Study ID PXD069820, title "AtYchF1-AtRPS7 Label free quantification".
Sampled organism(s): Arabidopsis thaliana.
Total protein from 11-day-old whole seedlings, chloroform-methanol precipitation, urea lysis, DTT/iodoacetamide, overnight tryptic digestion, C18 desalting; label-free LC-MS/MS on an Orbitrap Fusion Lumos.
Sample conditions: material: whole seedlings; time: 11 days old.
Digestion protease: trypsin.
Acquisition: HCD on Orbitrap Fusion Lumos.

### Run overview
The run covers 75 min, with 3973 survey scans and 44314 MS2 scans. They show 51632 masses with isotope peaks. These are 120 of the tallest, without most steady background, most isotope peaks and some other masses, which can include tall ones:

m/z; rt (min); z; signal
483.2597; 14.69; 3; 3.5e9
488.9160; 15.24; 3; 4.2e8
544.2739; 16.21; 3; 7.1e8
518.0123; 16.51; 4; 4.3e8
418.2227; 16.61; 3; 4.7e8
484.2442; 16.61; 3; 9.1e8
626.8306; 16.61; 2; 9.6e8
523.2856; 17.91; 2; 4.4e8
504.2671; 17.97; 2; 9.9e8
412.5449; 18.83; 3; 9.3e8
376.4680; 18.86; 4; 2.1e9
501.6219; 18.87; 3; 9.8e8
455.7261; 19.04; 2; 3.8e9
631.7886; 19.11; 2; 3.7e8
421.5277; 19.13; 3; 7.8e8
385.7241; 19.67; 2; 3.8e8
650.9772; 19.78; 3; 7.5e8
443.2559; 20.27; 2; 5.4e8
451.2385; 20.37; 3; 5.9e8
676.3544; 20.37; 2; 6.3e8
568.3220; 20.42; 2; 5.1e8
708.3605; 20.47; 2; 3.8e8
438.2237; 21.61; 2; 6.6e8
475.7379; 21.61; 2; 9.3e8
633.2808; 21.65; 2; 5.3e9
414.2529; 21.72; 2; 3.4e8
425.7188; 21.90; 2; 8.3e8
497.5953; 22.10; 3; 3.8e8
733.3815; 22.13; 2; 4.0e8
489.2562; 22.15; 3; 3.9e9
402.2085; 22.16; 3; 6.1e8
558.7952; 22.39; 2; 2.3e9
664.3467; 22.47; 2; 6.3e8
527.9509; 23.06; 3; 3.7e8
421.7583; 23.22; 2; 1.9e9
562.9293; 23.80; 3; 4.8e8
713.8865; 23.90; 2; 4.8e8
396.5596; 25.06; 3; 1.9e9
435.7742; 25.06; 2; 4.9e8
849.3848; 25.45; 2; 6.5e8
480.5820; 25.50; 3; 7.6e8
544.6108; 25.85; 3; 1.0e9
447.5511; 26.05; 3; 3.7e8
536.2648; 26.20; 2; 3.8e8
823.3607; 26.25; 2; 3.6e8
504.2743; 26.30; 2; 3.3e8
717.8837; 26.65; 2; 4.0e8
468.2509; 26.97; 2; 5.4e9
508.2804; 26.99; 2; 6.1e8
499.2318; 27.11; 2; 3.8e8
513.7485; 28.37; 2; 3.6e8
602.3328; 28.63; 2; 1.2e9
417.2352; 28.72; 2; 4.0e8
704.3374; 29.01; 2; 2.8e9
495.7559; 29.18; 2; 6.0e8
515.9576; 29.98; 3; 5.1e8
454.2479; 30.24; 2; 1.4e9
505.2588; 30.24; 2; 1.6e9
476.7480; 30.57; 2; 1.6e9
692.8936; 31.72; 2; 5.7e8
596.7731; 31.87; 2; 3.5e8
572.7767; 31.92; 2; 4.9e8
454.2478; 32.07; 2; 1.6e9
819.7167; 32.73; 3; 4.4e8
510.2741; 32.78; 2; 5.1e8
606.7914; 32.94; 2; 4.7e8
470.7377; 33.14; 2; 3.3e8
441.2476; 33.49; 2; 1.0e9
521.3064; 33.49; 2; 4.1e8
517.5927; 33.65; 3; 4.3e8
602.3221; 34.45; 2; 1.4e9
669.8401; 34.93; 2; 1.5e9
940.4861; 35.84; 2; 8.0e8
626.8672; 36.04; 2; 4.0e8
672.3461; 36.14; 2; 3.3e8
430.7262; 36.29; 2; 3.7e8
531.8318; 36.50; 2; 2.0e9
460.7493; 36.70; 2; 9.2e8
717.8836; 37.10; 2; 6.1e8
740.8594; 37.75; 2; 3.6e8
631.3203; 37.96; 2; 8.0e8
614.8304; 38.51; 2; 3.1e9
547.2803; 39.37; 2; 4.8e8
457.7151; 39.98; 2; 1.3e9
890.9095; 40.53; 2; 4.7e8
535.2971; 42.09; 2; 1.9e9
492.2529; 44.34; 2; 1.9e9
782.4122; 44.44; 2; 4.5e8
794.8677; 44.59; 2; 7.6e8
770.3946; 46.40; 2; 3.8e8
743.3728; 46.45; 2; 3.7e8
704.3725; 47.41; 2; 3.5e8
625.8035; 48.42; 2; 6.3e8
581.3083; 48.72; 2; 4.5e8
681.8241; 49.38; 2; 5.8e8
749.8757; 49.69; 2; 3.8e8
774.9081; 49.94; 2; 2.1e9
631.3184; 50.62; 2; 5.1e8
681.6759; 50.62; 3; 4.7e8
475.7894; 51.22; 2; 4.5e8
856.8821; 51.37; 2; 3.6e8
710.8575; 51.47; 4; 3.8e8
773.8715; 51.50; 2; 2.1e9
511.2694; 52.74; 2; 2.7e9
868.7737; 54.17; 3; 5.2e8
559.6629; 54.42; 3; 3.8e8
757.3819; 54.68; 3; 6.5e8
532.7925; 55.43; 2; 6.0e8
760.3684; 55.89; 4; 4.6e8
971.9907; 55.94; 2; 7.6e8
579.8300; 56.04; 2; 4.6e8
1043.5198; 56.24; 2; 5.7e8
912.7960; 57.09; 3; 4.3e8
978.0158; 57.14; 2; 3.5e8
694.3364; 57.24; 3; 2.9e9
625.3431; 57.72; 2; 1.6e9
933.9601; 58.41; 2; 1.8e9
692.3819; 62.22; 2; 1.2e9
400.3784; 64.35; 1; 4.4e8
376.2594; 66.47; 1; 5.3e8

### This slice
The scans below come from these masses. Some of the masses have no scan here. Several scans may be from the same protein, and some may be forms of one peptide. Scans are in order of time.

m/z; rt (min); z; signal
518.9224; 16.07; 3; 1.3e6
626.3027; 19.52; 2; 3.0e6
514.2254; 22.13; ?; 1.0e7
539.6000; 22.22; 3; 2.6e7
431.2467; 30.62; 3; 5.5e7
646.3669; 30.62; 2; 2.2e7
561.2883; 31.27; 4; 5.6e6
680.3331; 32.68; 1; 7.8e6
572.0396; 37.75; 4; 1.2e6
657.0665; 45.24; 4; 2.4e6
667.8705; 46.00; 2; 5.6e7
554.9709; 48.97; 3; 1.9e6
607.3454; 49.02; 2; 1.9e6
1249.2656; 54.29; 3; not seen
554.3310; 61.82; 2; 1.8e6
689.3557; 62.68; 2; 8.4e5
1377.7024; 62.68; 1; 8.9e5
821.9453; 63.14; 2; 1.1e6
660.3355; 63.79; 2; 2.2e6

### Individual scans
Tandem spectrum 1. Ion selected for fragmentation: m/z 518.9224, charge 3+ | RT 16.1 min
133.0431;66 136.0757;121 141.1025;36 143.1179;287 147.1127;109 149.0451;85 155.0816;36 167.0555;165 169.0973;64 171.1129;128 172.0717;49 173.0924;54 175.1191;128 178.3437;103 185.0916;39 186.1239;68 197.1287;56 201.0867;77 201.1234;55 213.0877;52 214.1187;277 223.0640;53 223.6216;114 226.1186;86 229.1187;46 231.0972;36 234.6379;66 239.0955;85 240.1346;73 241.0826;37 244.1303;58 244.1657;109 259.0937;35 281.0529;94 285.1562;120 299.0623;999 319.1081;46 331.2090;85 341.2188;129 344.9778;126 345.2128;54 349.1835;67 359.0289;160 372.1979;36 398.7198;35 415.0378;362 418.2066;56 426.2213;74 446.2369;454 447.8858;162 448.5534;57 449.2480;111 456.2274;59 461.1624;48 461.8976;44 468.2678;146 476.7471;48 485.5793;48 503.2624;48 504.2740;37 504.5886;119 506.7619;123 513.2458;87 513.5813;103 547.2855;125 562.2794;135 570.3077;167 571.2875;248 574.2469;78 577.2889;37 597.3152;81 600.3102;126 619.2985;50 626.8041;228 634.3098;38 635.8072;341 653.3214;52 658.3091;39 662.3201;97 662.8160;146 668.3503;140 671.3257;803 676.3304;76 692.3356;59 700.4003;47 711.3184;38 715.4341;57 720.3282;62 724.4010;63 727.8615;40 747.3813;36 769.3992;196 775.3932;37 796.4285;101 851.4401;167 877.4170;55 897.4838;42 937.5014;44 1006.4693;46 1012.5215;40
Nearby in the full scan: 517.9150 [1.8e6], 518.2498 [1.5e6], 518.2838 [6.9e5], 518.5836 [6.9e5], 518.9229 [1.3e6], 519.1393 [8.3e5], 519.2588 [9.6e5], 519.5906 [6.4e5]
Peptide: (+43.01)-GLAEEDKTAEHGVR
Assignment confidence: 80%
Competing matches: anything else (prob. 20%)
From: Lipoxygenase 2, chloroplastic (LOX2, P38418), if the peptide is right
Explained peaks: 175.1191 is y1; 186.1239 is a2; 214.1187 is b2; 234.6379 is y4++; 285.1562 is b3; 331.2090 is y3; 447.8858 is y12+++; 449.2480 is y8++; 468.2678 is y4; 485.5793 is y13+++; 506.7619 is y9++; 513.2458 is parent-NH3+++; 513.5813 is parent-NH3+++ M+1; 562.2794 is y10-H2O++; 571.2875 is y10++; 597.3152 is y5; 626.8041 is y11-H2O++; 635.8072 is y11++; 662.3201 is y12-H2O++; 662.8160 is y12-NH3++; 668.3503 is y6; 671.3257 is y12++; 727.8615 is y13++; 769.3992 is y7; 897.4838 is y8; 1012.5215 is y9

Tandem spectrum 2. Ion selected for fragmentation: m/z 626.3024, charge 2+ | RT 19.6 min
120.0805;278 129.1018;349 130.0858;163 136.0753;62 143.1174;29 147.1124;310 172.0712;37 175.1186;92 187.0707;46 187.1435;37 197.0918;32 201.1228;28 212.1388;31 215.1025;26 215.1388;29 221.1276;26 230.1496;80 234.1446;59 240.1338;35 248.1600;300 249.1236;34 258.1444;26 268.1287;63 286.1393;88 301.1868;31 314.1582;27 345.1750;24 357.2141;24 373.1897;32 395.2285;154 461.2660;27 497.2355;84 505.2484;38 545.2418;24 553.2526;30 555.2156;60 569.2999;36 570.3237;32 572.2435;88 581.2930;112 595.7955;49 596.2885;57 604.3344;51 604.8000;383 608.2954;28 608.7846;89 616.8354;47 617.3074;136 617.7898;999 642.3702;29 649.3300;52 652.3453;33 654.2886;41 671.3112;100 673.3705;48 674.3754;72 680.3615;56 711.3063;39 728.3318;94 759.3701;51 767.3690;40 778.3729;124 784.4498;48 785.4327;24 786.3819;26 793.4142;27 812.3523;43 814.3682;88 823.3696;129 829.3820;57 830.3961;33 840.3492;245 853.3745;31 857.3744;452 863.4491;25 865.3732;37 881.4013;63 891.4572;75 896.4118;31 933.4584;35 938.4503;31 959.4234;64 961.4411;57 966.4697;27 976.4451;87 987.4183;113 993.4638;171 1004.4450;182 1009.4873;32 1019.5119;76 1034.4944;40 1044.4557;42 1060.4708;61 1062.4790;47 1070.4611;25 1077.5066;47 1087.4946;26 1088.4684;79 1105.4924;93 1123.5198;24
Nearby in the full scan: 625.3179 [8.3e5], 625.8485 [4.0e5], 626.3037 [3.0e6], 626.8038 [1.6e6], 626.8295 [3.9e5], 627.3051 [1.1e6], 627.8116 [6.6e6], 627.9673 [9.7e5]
Peptide: (+43.01)-NREEVGEFTK
Assignment confidence: 85%
Competing matches: anything else (prob. 15%)
From: Lipoxygenase 2, chloroplastic (LOX2, P38418)
Explained peaks: 120.0805 is immonium F; 129.1018 is y1-H2O; 130.0858 is y1-NH3; 147.1124 is y1; 187.0707 is internal-GE; 221.1276 is internal-FT-CO; 230.1496 is y2-H2O; 248.1600 is y2; 249.1236 is internal-FT; 268.1287 is internal-EVG-H2O; 286.1393 is internal-EVG; 314.1582 is b2; 395.2285 is y3; 553.2526 is b9++; 555.2156 is b4-NH3; 572.2435 is b4; 581.2930 is y5; 617.7898 is parent-NH3++; 654.2886 is b5-NH3; 671.3112 is b5; 680.3615 is y6; 711.3063 is b6-NH3; 728.3318 is b6; 829.3820 is a7; 840.3492 is b7-NH3; 857.3744 is b7; 938.4503 is y8; 976.4451 is a8; 987.4183 is b8-NH3; 1004.4450 is b8; 1088.4684 is b9-NH3; 1105.4924 is b9

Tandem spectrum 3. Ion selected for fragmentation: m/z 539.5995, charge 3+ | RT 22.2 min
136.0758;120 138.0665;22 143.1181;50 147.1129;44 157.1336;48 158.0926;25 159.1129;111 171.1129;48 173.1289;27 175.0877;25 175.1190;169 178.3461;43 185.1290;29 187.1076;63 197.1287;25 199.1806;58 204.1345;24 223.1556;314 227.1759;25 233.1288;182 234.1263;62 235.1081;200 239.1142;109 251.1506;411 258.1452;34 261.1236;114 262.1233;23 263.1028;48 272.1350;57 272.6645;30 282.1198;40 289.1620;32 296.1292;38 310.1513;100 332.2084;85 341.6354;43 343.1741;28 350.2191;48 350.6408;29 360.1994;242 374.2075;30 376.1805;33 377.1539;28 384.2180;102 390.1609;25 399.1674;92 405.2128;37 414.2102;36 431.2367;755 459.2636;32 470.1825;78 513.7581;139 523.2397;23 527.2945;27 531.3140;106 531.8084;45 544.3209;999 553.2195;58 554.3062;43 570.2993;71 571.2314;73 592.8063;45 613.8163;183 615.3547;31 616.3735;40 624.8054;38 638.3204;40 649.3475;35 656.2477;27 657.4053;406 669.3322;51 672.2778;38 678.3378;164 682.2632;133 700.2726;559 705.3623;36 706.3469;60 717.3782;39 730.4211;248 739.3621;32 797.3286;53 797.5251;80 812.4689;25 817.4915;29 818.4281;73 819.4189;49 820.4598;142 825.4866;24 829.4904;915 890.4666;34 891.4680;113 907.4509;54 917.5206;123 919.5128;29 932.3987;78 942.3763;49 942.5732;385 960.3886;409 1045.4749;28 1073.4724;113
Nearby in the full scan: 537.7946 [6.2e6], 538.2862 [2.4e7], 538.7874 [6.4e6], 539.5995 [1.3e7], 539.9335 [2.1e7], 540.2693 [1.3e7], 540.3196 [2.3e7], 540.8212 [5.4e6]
Peptide: THAC(+57.02)TEPYIIAANR
Assignment confidence: 99%
Competing matches: n/a
From: Lipoxygenase 2, chloroplastic (LOX2, P38418)
Explained peaks: 136.0758 is immonium Y; 157.1336 is internal-IA-CO; 158.0926 is y1-NH3; 175.1190 is y1; 185.1290 is internal-IA; 199.1806 is internal-II-CO; 227.1759 is internal-II; 233.1288 is internal-PY-CO; 239.1142 is b2; 261.1236 is internal-PY; 272.1350 is y2-NH3; 272.6645 is y5++; 289.1620 is y2; 310.1513 is b3; 341.6354 is b6-H2O++; 343.1741 is y3-NH3; 350.6408 is b6++; 360.1994 is y3; 374.2075 is internal-PYI; 390.1609 is b7-H2O++; 399.1674 is b7++; 414.2102 is y4-NH3; 431.2367 is y4; 459.2636 is y8++; 470.1825 is b4; 527.2945 is y5-NH3; 544.3209 is y5; 553.2195 is b5-H2O; 571.2314 is b5; 657.4053 is y6; 672.2778 is a6; 682.2632 is b6-H2O; 700.2726 is b6; 797.3286 is b7; 917.5206 is y8; 932.3987 is a8; 942.3763 is b8-H2O; 960.3886 is b8; 1045.4749 is a9; 1073.4724 is b9
Probably mixed in: HLVNTNILR/2 at m/z 540.32, with 251.1506 is b2; 350.2191 is b3; 730.4211 is y6; 829.4904 is y7; 942.5732 is y8

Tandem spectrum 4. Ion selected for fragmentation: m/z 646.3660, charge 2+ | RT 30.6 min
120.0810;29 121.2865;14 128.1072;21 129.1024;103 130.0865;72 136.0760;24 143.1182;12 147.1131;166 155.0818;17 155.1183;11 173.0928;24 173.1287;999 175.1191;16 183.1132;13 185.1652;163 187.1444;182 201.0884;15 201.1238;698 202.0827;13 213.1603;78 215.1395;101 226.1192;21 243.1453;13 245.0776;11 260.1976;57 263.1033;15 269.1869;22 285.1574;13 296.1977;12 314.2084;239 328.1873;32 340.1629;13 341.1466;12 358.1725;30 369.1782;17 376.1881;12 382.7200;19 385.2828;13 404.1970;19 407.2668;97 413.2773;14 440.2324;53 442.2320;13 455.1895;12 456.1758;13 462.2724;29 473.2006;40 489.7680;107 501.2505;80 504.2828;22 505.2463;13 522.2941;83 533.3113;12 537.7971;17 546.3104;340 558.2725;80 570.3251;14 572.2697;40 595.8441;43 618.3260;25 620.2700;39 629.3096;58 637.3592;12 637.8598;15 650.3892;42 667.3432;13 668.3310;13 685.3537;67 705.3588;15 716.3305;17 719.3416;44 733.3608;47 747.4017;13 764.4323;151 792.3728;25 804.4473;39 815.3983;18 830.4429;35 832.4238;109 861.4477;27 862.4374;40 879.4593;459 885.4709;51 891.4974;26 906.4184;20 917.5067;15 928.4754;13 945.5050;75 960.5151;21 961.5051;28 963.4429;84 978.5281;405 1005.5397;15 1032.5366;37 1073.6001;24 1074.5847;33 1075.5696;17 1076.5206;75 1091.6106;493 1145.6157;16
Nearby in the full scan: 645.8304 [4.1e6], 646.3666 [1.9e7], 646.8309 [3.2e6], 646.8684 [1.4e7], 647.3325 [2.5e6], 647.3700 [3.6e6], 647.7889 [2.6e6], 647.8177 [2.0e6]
Peptide: TVLVDNKDFLK
Assignment confidence: 99%
Competing matches: n/a
From: Lactoylglutathione lyase GLX1 (GLX1, O65398)
Explained peaks: 120.0810 is immonium F; 129.1024 is y1-H2O; 130.0865 is y1-NH3; 147.1131 is y1; 173.1287 is a2; 183.1132 is b2-H2O; 185.1652 is internal-VL-CO; 201.1238 is b2; 213.1603 is internal-VL; 243.1453 is internal-NK; 260.1976 is y2; 263.1033 is internal-DF; 296.1977 is b3-H2O; 314.2084 is b3; 328.1873 is internal-LVD; 358.1725 is internal-DNK; 376.1881 is internal-DFL; 382.7200 is y6++; 385.2828 is a4; 407.2668 is y3; 413.2773 is b4; 440.2324 is y7++; 442.2320 is internal-LVDN; 473.2006 is internal-DNKD; 489.7680 is y8++; 504.2828 is y4-H2O; 522.2941 is y4; 537.7971 is y9-NH3++; 546.3104 is y9++; 595.8441 is y10++; 637.3592 is parent-H2O++; 637.8598 is parent-NH3++; 650.3892 is y5; 747.4017 is y6-NH3; 764.4323 is y6; 861.4477 is y7-H2O; 862.4374 is y7-NH3; 879.4593 is y7; 885.4709 is b8; 960.5151 is y8-H2O; 961.5051 is y8-NH3; 978.5281 is y8; 1032.5366 is b9; 1073.6001 is y9-H2O; 1074.5847 is y9-NH3; 1091.6106 is y9; 1145.6157 is b10
Probably mixed in: TLLGNYAGPPC(+57.02)K/2 at m/z 645.83, with 215.1395 is b2; 404.1970 is y3; 501.2505 is y4; 558.2725 is y5; 629.3096 is y6; 792.3728 is y7; 906.4184 is y8; 963.4429 is y9; 1076.5206 is y10

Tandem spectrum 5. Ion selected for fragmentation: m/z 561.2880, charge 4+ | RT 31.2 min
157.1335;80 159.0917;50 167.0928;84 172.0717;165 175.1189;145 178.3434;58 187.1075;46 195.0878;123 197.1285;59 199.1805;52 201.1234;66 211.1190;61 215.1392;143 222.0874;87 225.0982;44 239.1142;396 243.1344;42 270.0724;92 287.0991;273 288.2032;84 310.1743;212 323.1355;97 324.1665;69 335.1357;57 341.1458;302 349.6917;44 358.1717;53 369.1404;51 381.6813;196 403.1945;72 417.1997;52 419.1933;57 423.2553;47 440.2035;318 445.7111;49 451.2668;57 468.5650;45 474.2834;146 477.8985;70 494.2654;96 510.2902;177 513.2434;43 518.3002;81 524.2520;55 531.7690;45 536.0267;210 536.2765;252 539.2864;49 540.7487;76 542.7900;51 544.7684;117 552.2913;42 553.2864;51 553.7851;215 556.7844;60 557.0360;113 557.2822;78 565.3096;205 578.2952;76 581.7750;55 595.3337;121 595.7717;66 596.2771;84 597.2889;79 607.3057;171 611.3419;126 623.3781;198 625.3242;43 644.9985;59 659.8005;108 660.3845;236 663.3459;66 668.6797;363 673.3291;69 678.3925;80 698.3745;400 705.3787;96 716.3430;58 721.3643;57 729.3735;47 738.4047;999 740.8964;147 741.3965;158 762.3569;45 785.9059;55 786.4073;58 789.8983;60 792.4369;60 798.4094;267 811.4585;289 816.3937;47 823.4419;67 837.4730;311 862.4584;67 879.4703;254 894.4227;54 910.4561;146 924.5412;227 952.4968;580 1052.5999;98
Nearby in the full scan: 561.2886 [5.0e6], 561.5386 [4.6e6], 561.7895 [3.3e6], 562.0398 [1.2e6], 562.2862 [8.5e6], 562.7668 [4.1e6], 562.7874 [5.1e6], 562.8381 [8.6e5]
Peptide: THAISHDAGYHQLISHWLR
Assignment confidence: 99%
Competing matches: n/a
From: Lipoxygenase 2, chloroplastic (LOX2, P38418)
Explained peaks: 159.0917 is immonium W; 175.1189 is y1; 211.1190 is a2; 239.1142 is b2; 288.2032 is y2; 324.1665 is b6++; 349.6917 is y5++; 381.6813 is b7++; 417.1997 is b8++; 440.2035 is b12+++; 445.7111 is b9++; 451.2668 is internal-LISH; 474.2834 is y3; 477.8985 is b13+++; 494.2654 is y12+++; 536.0267 is y18++++; 536.2765 is y18++++ M+1; 556.7844 is parent-H2O++++; 557.0360 is parent-NH3++++; 557.2822 is parent-NH3++++ M+1; 578.2952 is y14+++; 595.3337 is y9++; 595.7717 is b11++; 596.2771 is b11++ M+1; 607.3057 is y15+++; 611.3419 is y4; 644.9985 is y16+++; 659.8005 is b12++; 668.6797 is y17+++; 698.3745 is y5; 705.3787 is y11++; 716.3430 is b13++; 740.8964 is y12++; 741.3965 is y12++ M+1; 762.3569 is b7; 789.8983 is y13-NH3++; 798.4094 is y13++; 811.4585 is y6; 816.3937 is b15++; 910.4561 is y15++; 924.5412 is y7; 1052.5999 is y8
Probably mixed in: GNDVDLSIYK/2 at m/z 562.29, with 172.0717 is b2; 287.0991 is b3; 310.1743 is y2; 510.2902 is y4; 623.3781 is y5; 738.4047 is y6; 837.4730 is y7; 952.4968 is y8

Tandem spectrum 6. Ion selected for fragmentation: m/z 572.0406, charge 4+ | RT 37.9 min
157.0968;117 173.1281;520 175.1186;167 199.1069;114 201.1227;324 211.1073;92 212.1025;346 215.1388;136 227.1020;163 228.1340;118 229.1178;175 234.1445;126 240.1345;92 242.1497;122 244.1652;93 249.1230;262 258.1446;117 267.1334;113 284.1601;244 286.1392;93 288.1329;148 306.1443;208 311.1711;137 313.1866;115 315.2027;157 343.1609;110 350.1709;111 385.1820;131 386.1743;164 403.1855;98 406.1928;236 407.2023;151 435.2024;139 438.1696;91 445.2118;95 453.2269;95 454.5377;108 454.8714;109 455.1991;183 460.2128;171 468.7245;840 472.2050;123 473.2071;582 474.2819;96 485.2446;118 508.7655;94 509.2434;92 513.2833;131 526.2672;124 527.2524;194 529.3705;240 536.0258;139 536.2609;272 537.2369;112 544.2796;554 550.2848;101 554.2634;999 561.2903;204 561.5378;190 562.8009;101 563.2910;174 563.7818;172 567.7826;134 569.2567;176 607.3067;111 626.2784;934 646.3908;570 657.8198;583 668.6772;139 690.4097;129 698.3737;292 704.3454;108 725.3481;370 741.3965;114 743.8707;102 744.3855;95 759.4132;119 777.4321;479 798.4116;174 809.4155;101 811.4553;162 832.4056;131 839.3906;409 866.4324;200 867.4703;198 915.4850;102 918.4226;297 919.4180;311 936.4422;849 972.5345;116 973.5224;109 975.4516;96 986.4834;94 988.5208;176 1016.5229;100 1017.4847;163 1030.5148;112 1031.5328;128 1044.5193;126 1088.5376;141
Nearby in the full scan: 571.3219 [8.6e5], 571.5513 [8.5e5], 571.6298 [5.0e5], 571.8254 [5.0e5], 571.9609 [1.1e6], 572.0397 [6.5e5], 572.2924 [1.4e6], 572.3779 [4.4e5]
Peptide: no peptide assigned

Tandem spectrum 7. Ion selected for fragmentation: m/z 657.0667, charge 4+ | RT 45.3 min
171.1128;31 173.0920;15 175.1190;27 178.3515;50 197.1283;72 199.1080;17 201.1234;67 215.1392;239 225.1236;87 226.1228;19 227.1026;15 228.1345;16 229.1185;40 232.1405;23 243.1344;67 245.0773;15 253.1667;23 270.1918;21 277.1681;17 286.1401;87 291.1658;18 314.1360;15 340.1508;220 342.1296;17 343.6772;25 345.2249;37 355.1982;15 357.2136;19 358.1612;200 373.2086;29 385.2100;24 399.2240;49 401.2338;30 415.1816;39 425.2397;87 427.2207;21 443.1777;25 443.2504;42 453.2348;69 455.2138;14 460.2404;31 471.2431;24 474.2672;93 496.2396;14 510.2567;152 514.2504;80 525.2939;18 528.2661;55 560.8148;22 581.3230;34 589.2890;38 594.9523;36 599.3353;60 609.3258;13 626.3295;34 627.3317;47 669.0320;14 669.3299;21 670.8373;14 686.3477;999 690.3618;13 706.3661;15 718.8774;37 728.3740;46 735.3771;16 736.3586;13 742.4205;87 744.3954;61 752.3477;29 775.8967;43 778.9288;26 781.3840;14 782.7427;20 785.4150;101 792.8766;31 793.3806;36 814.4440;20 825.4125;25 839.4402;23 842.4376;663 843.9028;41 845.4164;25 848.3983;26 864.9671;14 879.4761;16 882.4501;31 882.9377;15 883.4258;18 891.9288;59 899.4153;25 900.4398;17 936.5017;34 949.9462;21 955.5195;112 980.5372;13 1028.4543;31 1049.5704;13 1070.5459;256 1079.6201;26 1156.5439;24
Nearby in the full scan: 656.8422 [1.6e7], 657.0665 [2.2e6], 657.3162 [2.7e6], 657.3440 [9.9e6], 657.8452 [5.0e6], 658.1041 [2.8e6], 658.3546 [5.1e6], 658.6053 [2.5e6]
Peptide: IRMPTEDPTDEALKEFYESPEK
Assignment confidence: 90%
Competing matches: n/a
From: Lipoxygenase 2, chloroplastic (LOX2, P38418)
Explained peaks: 201.1234 is b3++; 253.1667 is b2-NH3; 270.1918 is b2; 286.1401 is y5-H2O++; 291.1658 is b5-H2O++; 355.1982 is y3-H2O; 373.2086 is y3; 401.2338 is b3; 460.2404 is y4; 581.3230 is b5-H2O; 589.2890 is y5; 594.9523 is y15+++; 599.3353 is b5; 670.8373 is y11++; 728.3740 is b6; 752.3477 is y6; 792.8766 is y13++; 793.3806 is y13++ M+1; 883.4258 is y15-NH3++; 891.9288 is y15++; 899.4153 is y7; 1028.4543 is y8; 1156.5439 is b10
Probably mixed in: EIDIGVPDEIGR/2 at m/z 656.84, with 175.1190 is y1; 232.1405 is y2; 243.1344 is b2; 345.2249 is y3; 358.1612 is b3; 471.2431 is b4; 474.2672 is y4; 528.2661 is b5; 627.3317 is b6; 686.3477 is y6; 785.4150 is y7; 842.4376 is y8; 955.5195 is y9; 1070.5459 is y10

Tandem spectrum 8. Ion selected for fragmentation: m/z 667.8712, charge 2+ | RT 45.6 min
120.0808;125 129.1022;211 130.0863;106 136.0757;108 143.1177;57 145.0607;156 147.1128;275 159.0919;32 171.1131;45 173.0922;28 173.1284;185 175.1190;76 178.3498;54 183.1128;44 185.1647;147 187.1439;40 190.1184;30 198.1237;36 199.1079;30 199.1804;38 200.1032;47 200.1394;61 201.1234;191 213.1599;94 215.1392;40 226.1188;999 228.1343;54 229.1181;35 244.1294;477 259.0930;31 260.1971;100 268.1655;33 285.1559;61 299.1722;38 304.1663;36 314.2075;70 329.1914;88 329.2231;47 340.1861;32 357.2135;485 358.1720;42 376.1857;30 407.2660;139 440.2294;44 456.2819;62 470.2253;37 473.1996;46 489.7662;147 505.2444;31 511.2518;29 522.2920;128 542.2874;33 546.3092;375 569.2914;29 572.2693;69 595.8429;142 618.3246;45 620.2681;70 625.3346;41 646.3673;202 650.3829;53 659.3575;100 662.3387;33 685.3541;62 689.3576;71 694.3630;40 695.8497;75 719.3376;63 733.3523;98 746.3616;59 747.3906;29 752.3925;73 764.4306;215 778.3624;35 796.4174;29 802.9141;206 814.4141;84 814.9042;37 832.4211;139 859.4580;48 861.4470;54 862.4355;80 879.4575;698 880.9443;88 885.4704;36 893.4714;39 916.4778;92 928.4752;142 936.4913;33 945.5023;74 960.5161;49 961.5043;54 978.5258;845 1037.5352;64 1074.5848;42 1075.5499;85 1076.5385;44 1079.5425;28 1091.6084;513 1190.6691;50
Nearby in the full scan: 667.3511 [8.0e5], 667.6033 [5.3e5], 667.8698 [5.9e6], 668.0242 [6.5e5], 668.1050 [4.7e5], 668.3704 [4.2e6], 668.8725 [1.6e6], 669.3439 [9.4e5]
Compared with scan 4, this peptide measures about 43.01 Da heavier. Shared peaks include that scan's y6, y7, y7++, y8, y8++, y9, y9++ and y10++. Moved by the same mass: scan 4's b2 to 244.1294, b3 to 357.2135, b4 to 456.2819, b8 to 928.4752, b9 to 1075.5499.
Peptide: (+43.01)-TVLVDNKDFLK
Assignment confidence: 85%
Competing matches: anything else (prob. 15%)
From: Lactoylglutathione lyase GLX1 (GLX1, O65398)
Explained peaks: 120.0808 is immonium F; 129.1022 is y1-H2O; 130.0863 is y1-NH3; 145.0607 is b1; 147.1128 is y1; 185.1647 is internal-VL-CO; 213.1599 is internal-VL; 226.1188 is b2-H2O; 244.1294 is b2; 260.1971 is y2; 357.2135 is b3; 358.1720 is internal-DNK; 376.1857 is internal-DFL; 407.2660 is y3; 440.2294 is y7++; 456.2819 is b4; 473.1996 is internal-DNKD; 489.7662 is y8++; 505.2444 is internal-NKDF; 522.2920 is y4; 546.3092 is y9++; 595.8429 is y10++; 650.3829 is y5; 659.3575 is parent-NH3++; 685.3541 is b6; 764.4306 is y6; 796.4174 is b7-NH3; 861.4470 is y7-H2O; 862.4355 is y7-NH3; 879.4575 is y7; 928.4752 is b8; 960.5161 is y8-H2O; 961.5043 is y8-NH3; 978.5258 is y8; 1074.5848 is y9-NH3; 1075.5499 is b9; 1091.6084 is y9; 1190.6691 is y10

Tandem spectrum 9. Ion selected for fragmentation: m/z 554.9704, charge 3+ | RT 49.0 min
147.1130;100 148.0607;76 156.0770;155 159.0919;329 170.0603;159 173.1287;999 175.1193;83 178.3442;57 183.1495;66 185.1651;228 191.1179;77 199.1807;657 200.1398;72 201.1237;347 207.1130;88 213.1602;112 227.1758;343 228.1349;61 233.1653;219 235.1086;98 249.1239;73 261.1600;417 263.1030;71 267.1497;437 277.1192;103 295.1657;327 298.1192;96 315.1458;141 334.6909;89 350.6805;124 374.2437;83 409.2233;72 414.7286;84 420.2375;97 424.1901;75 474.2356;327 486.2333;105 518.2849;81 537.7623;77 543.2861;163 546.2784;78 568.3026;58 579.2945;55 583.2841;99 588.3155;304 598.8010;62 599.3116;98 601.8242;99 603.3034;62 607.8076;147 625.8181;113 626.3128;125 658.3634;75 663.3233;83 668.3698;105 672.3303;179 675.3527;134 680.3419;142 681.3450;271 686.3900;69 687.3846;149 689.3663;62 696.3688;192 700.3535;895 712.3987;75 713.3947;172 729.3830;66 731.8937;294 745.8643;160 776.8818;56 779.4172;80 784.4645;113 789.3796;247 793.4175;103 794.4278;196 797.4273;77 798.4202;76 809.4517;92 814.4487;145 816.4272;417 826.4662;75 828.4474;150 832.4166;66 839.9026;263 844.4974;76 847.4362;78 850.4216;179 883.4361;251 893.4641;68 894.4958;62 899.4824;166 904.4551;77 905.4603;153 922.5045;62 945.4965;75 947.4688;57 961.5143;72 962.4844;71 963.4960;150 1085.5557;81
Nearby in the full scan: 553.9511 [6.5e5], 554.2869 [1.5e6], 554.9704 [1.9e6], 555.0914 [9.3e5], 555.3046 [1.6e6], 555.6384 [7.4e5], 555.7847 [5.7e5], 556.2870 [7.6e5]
Relative to scan 4, the neutral mass is about 371.17 Da heavier. The peaks in common include that scan's b2. Moved by the same mass, divided by the ion's charge: scan 4's y1 to 518.2849 (y4 here), y4 to 893.4641 (y7 here), y6++ to 568.3026 (y9++ here), y7++ to 625.8181 (y10++ here), y8++ to 675.3527 (y11++ here).
Peptide: TVLVDNKDFLKELE
Assignment confidence: 90%
Competing matches: n/a
From: Lactoylglutathione lyase GLX1 (GLX1, O65398)
Explained peaks: 148.0607 is y1; 173.1287 is a2; 201.1237 is b2; 518.2849 is y4; 568.3026 is y9++; 625.8181 is y10++; 675.3527 is y11++; 731.8937 is y12++; 893.4641 is y7
Probably mixed in: FFEVPTGWK/2 at m/z 555.79, with 147.1130 is y1; 424.1901 is b3; 588.3155 is y5; 687.3846 is y6; 816.4272 is y7; 963.4960 is y8

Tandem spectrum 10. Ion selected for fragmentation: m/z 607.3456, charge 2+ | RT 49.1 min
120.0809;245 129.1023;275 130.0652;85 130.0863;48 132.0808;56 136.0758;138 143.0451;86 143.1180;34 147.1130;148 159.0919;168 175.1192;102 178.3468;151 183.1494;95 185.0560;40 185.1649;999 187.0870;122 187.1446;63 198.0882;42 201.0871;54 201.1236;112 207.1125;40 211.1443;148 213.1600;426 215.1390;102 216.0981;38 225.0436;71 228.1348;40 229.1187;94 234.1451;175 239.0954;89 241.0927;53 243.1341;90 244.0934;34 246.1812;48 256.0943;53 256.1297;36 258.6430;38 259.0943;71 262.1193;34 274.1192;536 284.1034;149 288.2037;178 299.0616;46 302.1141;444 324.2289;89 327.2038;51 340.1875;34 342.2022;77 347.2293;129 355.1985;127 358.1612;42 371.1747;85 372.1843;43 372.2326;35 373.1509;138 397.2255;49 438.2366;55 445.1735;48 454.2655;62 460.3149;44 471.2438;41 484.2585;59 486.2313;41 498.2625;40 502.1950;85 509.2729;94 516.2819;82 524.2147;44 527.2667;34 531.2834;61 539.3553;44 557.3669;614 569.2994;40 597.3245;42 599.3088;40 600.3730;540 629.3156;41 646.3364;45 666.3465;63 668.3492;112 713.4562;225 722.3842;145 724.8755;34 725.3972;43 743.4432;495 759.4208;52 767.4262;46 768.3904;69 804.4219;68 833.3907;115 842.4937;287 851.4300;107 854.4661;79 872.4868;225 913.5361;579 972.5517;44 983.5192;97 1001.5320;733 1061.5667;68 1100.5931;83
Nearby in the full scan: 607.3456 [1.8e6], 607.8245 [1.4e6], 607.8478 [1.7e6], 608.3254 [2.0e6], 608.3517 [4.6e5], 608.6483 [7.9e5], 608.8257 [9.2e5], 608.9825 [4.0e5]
Peptide: LVEEWPLISK
Assignment confidence: 99%
Competing matches: n/a
From: Lipoxygenase 2, chloroplastic (LOX2, P38418)
Explained peaks: 129.1023 is y1-H2O; 130.0863 is y1-NH3; 147.1130 is y1; 159.0919 is immonium W; 185.1649 is a2; 213.1600 is b2; 234.1451 is y2; 324.2289 is internal-PLI; 342.2022 is b3; 347.2293 is y3; 358.1612 is internal-VEE; 397.2255 is internal-WPL; 445.1735 is internal-EEW; 460.3149 is y4; 471.2438 is b4; 539.3553 is y5-H2O; 557.3669 is y5; 743.4432 is y6; 872.4868 is y7; 983.5192 is y8-H2O; 1001.5320 is y8; 1100.5931 is y9

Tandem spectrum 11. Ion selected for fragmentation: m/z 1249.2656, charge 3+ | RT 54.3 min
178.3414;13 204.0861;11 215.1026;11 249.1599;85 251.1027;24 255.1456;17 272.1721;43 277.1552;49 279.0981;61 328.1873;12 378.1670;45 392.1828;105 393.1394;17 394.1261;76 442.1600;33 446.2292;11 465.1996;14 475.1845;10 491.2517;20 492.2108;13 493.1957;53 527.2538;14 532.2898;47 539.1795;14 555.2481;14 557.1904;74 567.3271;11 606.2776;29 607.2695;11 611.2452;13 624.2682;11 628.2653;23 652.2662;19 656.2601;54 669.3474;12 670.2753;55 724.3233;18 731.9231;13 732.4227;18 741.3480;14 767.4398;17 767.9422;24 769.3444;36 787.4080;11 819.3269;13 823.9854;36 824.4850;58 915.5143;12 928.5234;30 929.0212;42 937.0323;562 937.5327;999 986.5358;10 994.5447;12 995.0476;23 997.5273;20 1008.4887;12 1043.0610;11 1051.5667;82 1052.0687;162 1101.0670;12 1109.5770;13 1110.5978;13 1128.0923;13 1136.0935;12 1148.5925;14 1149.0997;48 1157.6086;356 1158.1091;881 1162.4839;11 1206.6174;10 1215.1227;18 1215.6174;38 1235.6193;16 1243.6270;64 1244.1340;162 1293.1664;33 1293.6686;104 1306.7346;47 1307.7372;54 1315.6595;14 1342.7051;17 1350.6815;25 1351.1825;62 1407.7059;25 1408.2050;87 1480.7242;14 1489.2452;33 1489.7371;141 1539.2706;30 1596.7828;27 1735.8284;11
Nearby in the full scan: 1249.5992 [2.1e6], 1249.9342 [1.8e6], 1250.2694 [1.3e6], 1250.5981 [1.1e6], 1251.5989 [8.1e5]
Peptide: IYDYDVYNDVGDPDNDPELARPVIGGLTHPYPR
Assignment confidence: 99%
Competing matches: n/a
From: Lipoxygenase 2, chloroplastic (LOX2, P38418)
Explained peaks: 249.1599 is a2; 255.1456 is y2-NH3; 272.1721 is y2; 277.1552 is b2; 378.1670 is internal-YDV; 392.1828 is b3; 393.1394 is internal-YND; 394.1261 is internal-DYD; 442.1600 is internal-YDY; 492.2108 is internal-DVYN; 493.1957 is internal-DYDV; 527.2538 is a4; 532.2898 is y4; 555.2481 is b4; 557.1904 is internal-YDYD; 567.3271 is internal-PELAR; 652.2662 is b5-H2O; 669.3474 is y5; 670.2753 is b5; 731.9231 is y13++; 732.4227 is y13++ M+1; 741.3480 is a6; 767.4398 is y14++; 767.9422 is y14++ M+1; 769.3444 is b6; 823.9854 is y15++; 824.4850 is y15++ M+1; 928.5234 is y17-NH3++; 929.0212 is y17-NH3++ M+1; 937.0323 is y17++; 937.5327 is y17++ M+1; 994.5447 is y18++; 995.0476 is y18++ M+1; 997.5273 is y9; 1043.0610 is y19-NH3++; 1051.5667 is y19++; 1052.0687 is y19++ M+1; 1148.5925 is y21-H2O++; 1149.0997 is y21-NH3++; 1157.6086 is y21++; 1158.1091 is y21++ M+1; 1206.6174 is y22-NH3++; 1215.1227 is y22++; 1215.6174 is y22++ M+1; 1243.6270 is y23++; 1244.1340 is y23++ M+1; 1293.1664 is y24++; 1306.7346 is y12; 1307.7372 is y12 M+1; 1350.6815 is y25++; 1351.1825 is y25++ M+1; 1407.7059 is y26++; 1480.7242 is y27-NH3++; 1489.2452 is y27++

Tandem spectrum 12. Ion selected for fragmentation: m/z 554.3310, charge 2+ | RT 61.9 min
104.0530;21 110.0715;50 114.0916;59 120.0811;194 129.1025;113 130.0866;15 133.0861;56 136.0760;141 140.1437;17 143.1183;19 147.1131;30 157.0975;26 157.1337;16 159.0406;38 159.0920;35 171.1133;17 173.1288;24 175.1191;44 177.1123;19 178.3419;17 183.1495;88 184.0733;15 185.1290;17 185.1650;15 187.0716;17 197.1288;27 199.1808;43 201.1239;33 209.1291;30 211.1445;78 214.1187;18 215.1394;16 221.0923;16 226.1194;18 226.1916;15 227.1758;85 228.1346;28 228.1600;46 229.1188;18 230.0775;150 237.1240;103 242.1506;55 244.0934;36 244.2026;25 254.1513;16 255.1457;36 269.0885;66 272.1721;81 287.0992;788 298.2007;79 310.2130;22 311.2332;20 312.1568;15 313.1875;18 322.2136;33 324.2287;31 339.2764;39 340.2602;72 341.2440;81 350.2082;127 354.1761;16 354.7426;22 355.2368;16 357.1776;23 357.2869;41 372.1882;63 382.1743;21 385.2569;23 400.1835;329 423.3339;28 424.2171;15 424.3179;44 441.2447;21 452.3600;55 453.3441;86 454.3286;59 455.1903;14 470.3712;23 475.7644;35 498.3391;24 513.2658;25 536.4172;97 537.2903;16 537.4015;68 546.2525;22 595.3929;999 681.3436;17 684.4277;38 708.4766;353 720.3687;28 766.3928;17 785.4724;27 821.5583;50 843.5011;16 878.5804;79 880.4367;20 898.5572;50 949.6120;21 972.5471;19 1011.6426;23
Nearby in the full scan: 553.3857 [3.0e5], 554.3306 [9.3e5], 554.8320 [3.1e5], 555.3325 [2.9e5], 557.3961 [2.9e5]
Peptide: (+43.01)-DAGLLPLLPR
Assignment confidence: 85%
Competing matches: anything else (prob. 15%)
From: Lipoxygenase 2, chloroplastic (LOX2, P38418)
Explained peaks: 143.1183 is internal-GL-CO; 159.0406 is b1; 171.1133 is internal-GL; 175.1191 is y1; 183.1495 is internal-LP-CO; 199.1808 is internal-LL-CO; 211.1445 is internal-LP; 227.1758 is internal-LL; 230.0775 is b2; 242.1506 is internal-AGL; 255.1457 is y2-NH3; 269.0885 is b3-H2O; 272.1721 is y2; 287.0992 is b3; 298.2007 is y5++; 324.2287 is internal-LLP; 354.7426 is y6++; 355.2368 is internal-AGLL; 372.1882 is a4; 382.1743 is b4-H2O; 385.2569 is y3; 400.1835 is b4; 498.3391 is y4; 513.2658 is b5; 595.3929 is y5; 708.4766 is y6; 821.5583 is y7; 878.5804 is y8; 949.6120 is y9

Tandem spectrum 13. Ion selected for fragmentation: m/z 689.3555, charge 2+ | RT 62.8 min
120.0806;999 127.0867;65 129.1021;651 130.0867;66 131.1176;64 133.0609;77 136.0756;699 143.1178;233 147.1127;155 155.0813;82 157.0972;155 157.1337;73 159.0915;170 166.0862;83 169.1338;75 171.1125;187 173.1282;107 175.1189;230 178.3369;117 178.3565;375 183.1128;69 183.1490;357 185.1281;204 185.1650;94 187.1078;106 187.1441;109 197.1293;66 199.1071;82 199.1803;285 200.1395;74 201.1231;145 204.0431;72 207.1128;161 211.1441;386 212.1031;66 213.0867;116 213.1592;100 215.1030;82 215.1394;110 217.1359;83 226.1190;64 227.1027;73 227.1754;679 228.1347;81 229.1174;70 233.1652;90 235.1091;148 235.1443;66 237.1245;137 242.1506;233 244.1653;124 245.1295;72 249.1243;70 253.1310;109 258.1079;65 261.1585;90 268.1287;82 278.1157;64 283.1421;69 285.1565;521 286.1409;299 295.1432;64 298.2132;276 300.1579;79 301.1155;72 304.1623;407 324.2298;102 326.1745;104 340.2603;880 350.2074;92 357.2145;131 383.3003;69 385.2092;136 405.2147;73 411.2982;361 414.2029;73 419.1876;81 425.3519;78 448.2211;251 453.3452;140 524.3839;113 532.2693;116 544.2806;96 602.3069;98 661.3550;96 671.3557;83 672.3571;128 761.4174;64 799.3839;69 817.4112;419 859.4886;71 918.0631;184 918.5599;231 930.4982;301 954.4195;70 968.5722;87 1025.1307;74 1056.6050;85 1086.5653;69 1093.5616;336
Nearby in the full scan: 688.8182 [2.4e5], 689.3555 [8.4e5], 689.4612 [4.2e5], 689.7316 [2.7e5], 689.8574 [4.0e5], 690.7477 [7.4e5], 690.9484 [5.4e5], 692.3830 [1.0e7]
Peptide: (+43.01)-LQYLEGVIDER
Assignment confidence: 85%
Competing matches: anything else (prob. 15%)
From: Lipoxygenase 2, chloroplastic (LOX2, P38418)
Explained peaks: 129.1021 is a1; 136.0756 is immonium Y; 157.0972 is b1; 175.1189 is y1; 268.1287 is b2-NH3; 285.1565 is b2; 286.1409 is internal-EGV; 300.1579 is internal-LEG; 304.1623 is y2; 385.2092 is internal-GVID; 405.2147 is internal-QYL; 419.1876 is y3; 448.2211 is b3; 532.2693 is y4; 544.2806 is b4-NH3; 602.3069 is y10-H2O++; 799.3839 is y7-H2O; 817.4112 is y7; 930.4982 is y8; 1093.5616 is y9

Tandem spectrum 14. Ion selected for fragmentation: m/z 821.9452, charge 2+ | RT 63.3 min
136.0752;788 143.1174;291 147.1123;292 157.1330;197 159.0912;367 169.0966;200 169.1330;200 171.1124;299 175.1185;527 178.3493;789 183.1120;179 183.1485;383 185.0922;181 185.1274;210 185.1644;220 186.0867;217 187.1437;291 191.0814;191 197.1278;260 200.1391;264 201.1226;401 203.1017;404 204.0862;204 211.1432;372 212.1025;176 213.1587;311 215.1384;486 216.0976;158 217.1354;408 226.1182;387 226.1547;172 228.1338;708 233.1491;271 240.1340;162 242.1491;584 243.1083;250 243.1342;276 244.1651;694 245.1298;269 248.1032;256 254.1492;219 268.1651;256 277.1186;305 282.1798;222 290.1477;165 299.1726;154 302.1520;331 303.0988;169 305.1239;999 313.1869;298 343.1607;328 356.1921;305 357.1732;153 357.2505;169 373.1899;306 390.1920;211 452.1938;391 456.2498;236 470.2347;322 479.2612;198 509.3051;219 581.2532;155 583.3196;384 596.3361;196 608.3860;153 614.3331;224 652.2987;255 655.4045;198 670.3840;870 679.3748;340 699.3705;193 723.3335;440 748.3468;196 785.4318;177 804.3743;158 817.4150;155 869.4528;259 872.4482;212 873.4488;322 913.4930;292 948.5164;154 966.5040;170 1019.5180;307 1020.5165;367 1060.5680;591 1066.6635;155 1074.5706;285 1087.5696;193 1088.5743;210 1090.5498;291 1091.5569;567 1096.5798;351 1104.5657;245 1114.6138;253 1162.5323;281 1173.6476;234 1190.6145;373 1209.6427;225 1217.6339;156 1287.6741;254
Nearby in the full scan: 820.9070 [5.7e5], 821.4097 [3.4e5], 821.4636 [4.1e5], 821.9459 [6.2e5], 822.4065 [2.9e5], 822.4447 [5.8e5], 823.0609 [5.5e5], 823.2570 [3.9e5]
Peptide: (+43.01)-AIQNLFEEGIQLPK
Assignment confidence: 85%
Competing matches: anything else (prob. 15%)
From: Lipoxygenase 2, chloroplastic (LOX2, P38418)
Explained peaks: 147.1123 is y1; 200.1391 is a2; 226.1547 is y2-H2O; 228.1338 is b2; 244.1651 is y2; 356.1921 is b3; 357.2505 is y3; 470.2347 is b4; 583.3196 is b5; 699.3705 is y12-H2O++; 913.4930 is y8; 1060.5680 is y9; 1173.6476 is y10

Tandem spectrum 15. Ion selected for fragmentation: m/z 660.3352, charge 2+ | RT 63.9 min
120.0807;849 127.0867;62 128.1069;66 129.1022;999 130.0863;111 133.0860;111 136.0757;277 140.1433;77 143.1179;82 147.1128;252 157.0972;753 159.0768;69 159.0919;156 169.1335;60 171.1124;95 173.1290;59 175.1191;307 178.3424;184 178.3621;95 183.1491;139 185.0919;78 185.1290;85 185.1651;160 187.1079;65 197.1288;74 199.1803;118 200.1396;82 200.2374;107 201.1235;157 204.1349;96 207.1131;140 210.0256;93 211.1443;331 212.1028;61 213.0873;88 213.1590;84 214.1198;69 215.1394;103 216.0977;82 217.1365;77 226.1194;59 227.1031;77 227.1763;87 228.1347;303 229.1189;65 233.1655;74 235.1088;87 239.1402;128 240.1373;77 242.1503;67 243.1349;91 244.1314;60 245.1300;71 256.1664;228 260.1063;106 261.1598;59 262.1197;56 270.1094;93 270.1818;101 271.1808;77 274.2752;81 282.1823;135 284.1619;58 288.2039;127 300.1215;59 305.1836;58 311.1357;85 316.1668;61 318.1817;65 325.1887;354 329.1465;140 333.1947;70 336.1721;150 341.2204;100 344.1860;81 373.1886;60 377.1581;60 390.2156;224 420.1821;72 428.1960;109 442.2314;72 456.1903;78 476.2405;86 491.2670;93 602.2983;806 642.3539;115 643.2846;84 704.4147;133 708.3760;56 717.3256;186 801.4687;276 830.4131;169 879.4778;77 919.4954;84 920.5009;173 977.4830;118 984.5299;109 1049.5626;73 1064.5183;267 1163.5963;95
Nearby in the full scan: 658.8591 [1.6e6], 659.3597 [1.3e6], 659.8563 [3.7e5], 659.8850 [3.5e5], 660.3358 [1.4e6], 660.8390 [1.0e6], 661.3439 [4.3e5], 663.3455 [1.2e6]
Peptide: (+43.01)-IVSFLDPDGWK
Assignment confidence: 90%
Competing matches: n/a
From: Lactoylglutathione lyase GLX1 (GLX1, O65398)
Explained peaks: 120.0807 is immonium F; 129.1022 is a1; 130.0863 is y1-NH3; 147.1128 is y1; 157.0972 is b1; 159.0919 is immonium W; 185.0919 is internal-DP-CO; 187.1079 is internal-VS; 201.1235 is internal-LD-CO; 207.1131 is internal-SF-CO; 213.0873 is internal-DP; 229.1189 is internal-LD; 233.1655 is internal-FL-CO; 235.1088 is internal-SF; 256.1664 is b2; 261.1598 is internal-FL; 270.1094 is internal-PDG; 316.1668 is y2-NH3; 325.1887 is b3-H2O; 333.1947 is y2; 373.1886 is y3-NH3; 390.2156 is y3; 456.1903 is internal-PDGW; 602.2983 is y5; 717.3256 is y6; 830.4131 is y7; 977.4830 is y8; 1064.5183 is y9; 1163.5963 is y10

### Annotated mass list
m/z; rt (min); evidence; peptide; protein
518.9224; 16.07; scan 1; (+43.01)-GLAEEDKTAEHGVR (uncertain); LOX2, if the peptide is right
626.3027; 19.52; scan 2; (+43.01)-NREEVGEFTK; LOX2
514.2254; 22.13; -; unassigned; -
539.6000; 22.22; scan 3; THAC(+57.02)TEPYIIAANR; LOX2
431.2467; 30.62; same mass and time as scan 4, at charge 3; TVLVDNKDFLK; GLX1
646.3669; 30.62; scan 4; TVLVDNKDFLK; GLX1
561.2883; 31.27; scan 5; THAISHDAGYHQLISHWLR; LOX2
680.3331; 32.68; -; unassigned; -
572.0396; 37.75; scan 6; unassigned; -
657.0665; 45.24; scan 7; IRMPTEDPTDEALKEFYESPEK; LOX2
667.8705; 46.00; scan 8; (+43.01)-TVLVDNKDFLK; GLX1
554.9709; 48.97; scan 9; TVLVDNKDFLKELE; GLX1
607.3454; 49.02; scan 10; LVEEWPLISK; LOX2
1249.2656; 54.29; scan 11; IYDYDVYNDVGDPDNDPELARPVIGGLTHPYPR; LOX2
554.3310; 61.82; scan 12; (+43.01)-DAGLLPLLPR; LOX2
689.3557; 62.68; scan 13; (+43.01)-LQYLEGVIDER; LOX2
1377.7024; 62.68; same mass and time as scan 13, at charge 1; (+43.01)-LQYLEGVIDER; LOX2
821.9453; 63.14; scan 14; (+43.01)-AIQNLFEEGIQLPK; LOX2
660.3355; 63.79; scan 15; (+43.01)-IVSFLDPDGWK; GLX1

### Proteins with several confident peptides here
- Scans 2, 3, 5, 7, 10, 11, 12, 13 and 14: 9 peptides of Lipoxygenase 2, chloroplastic (LOX2, P38418). These scans cover residues 227-236, 240-272, 343-366, 415-424, 539-571, 769-790 and 847-857 of its 896 residues. Scan 1 may belong here too.
- Scans 4, 8, 9 and 15: 3 peptides of Lactoylglutathione lyase GLX1 (GLX1, O65398). These scans cover residues 259-283 of its 283 residues.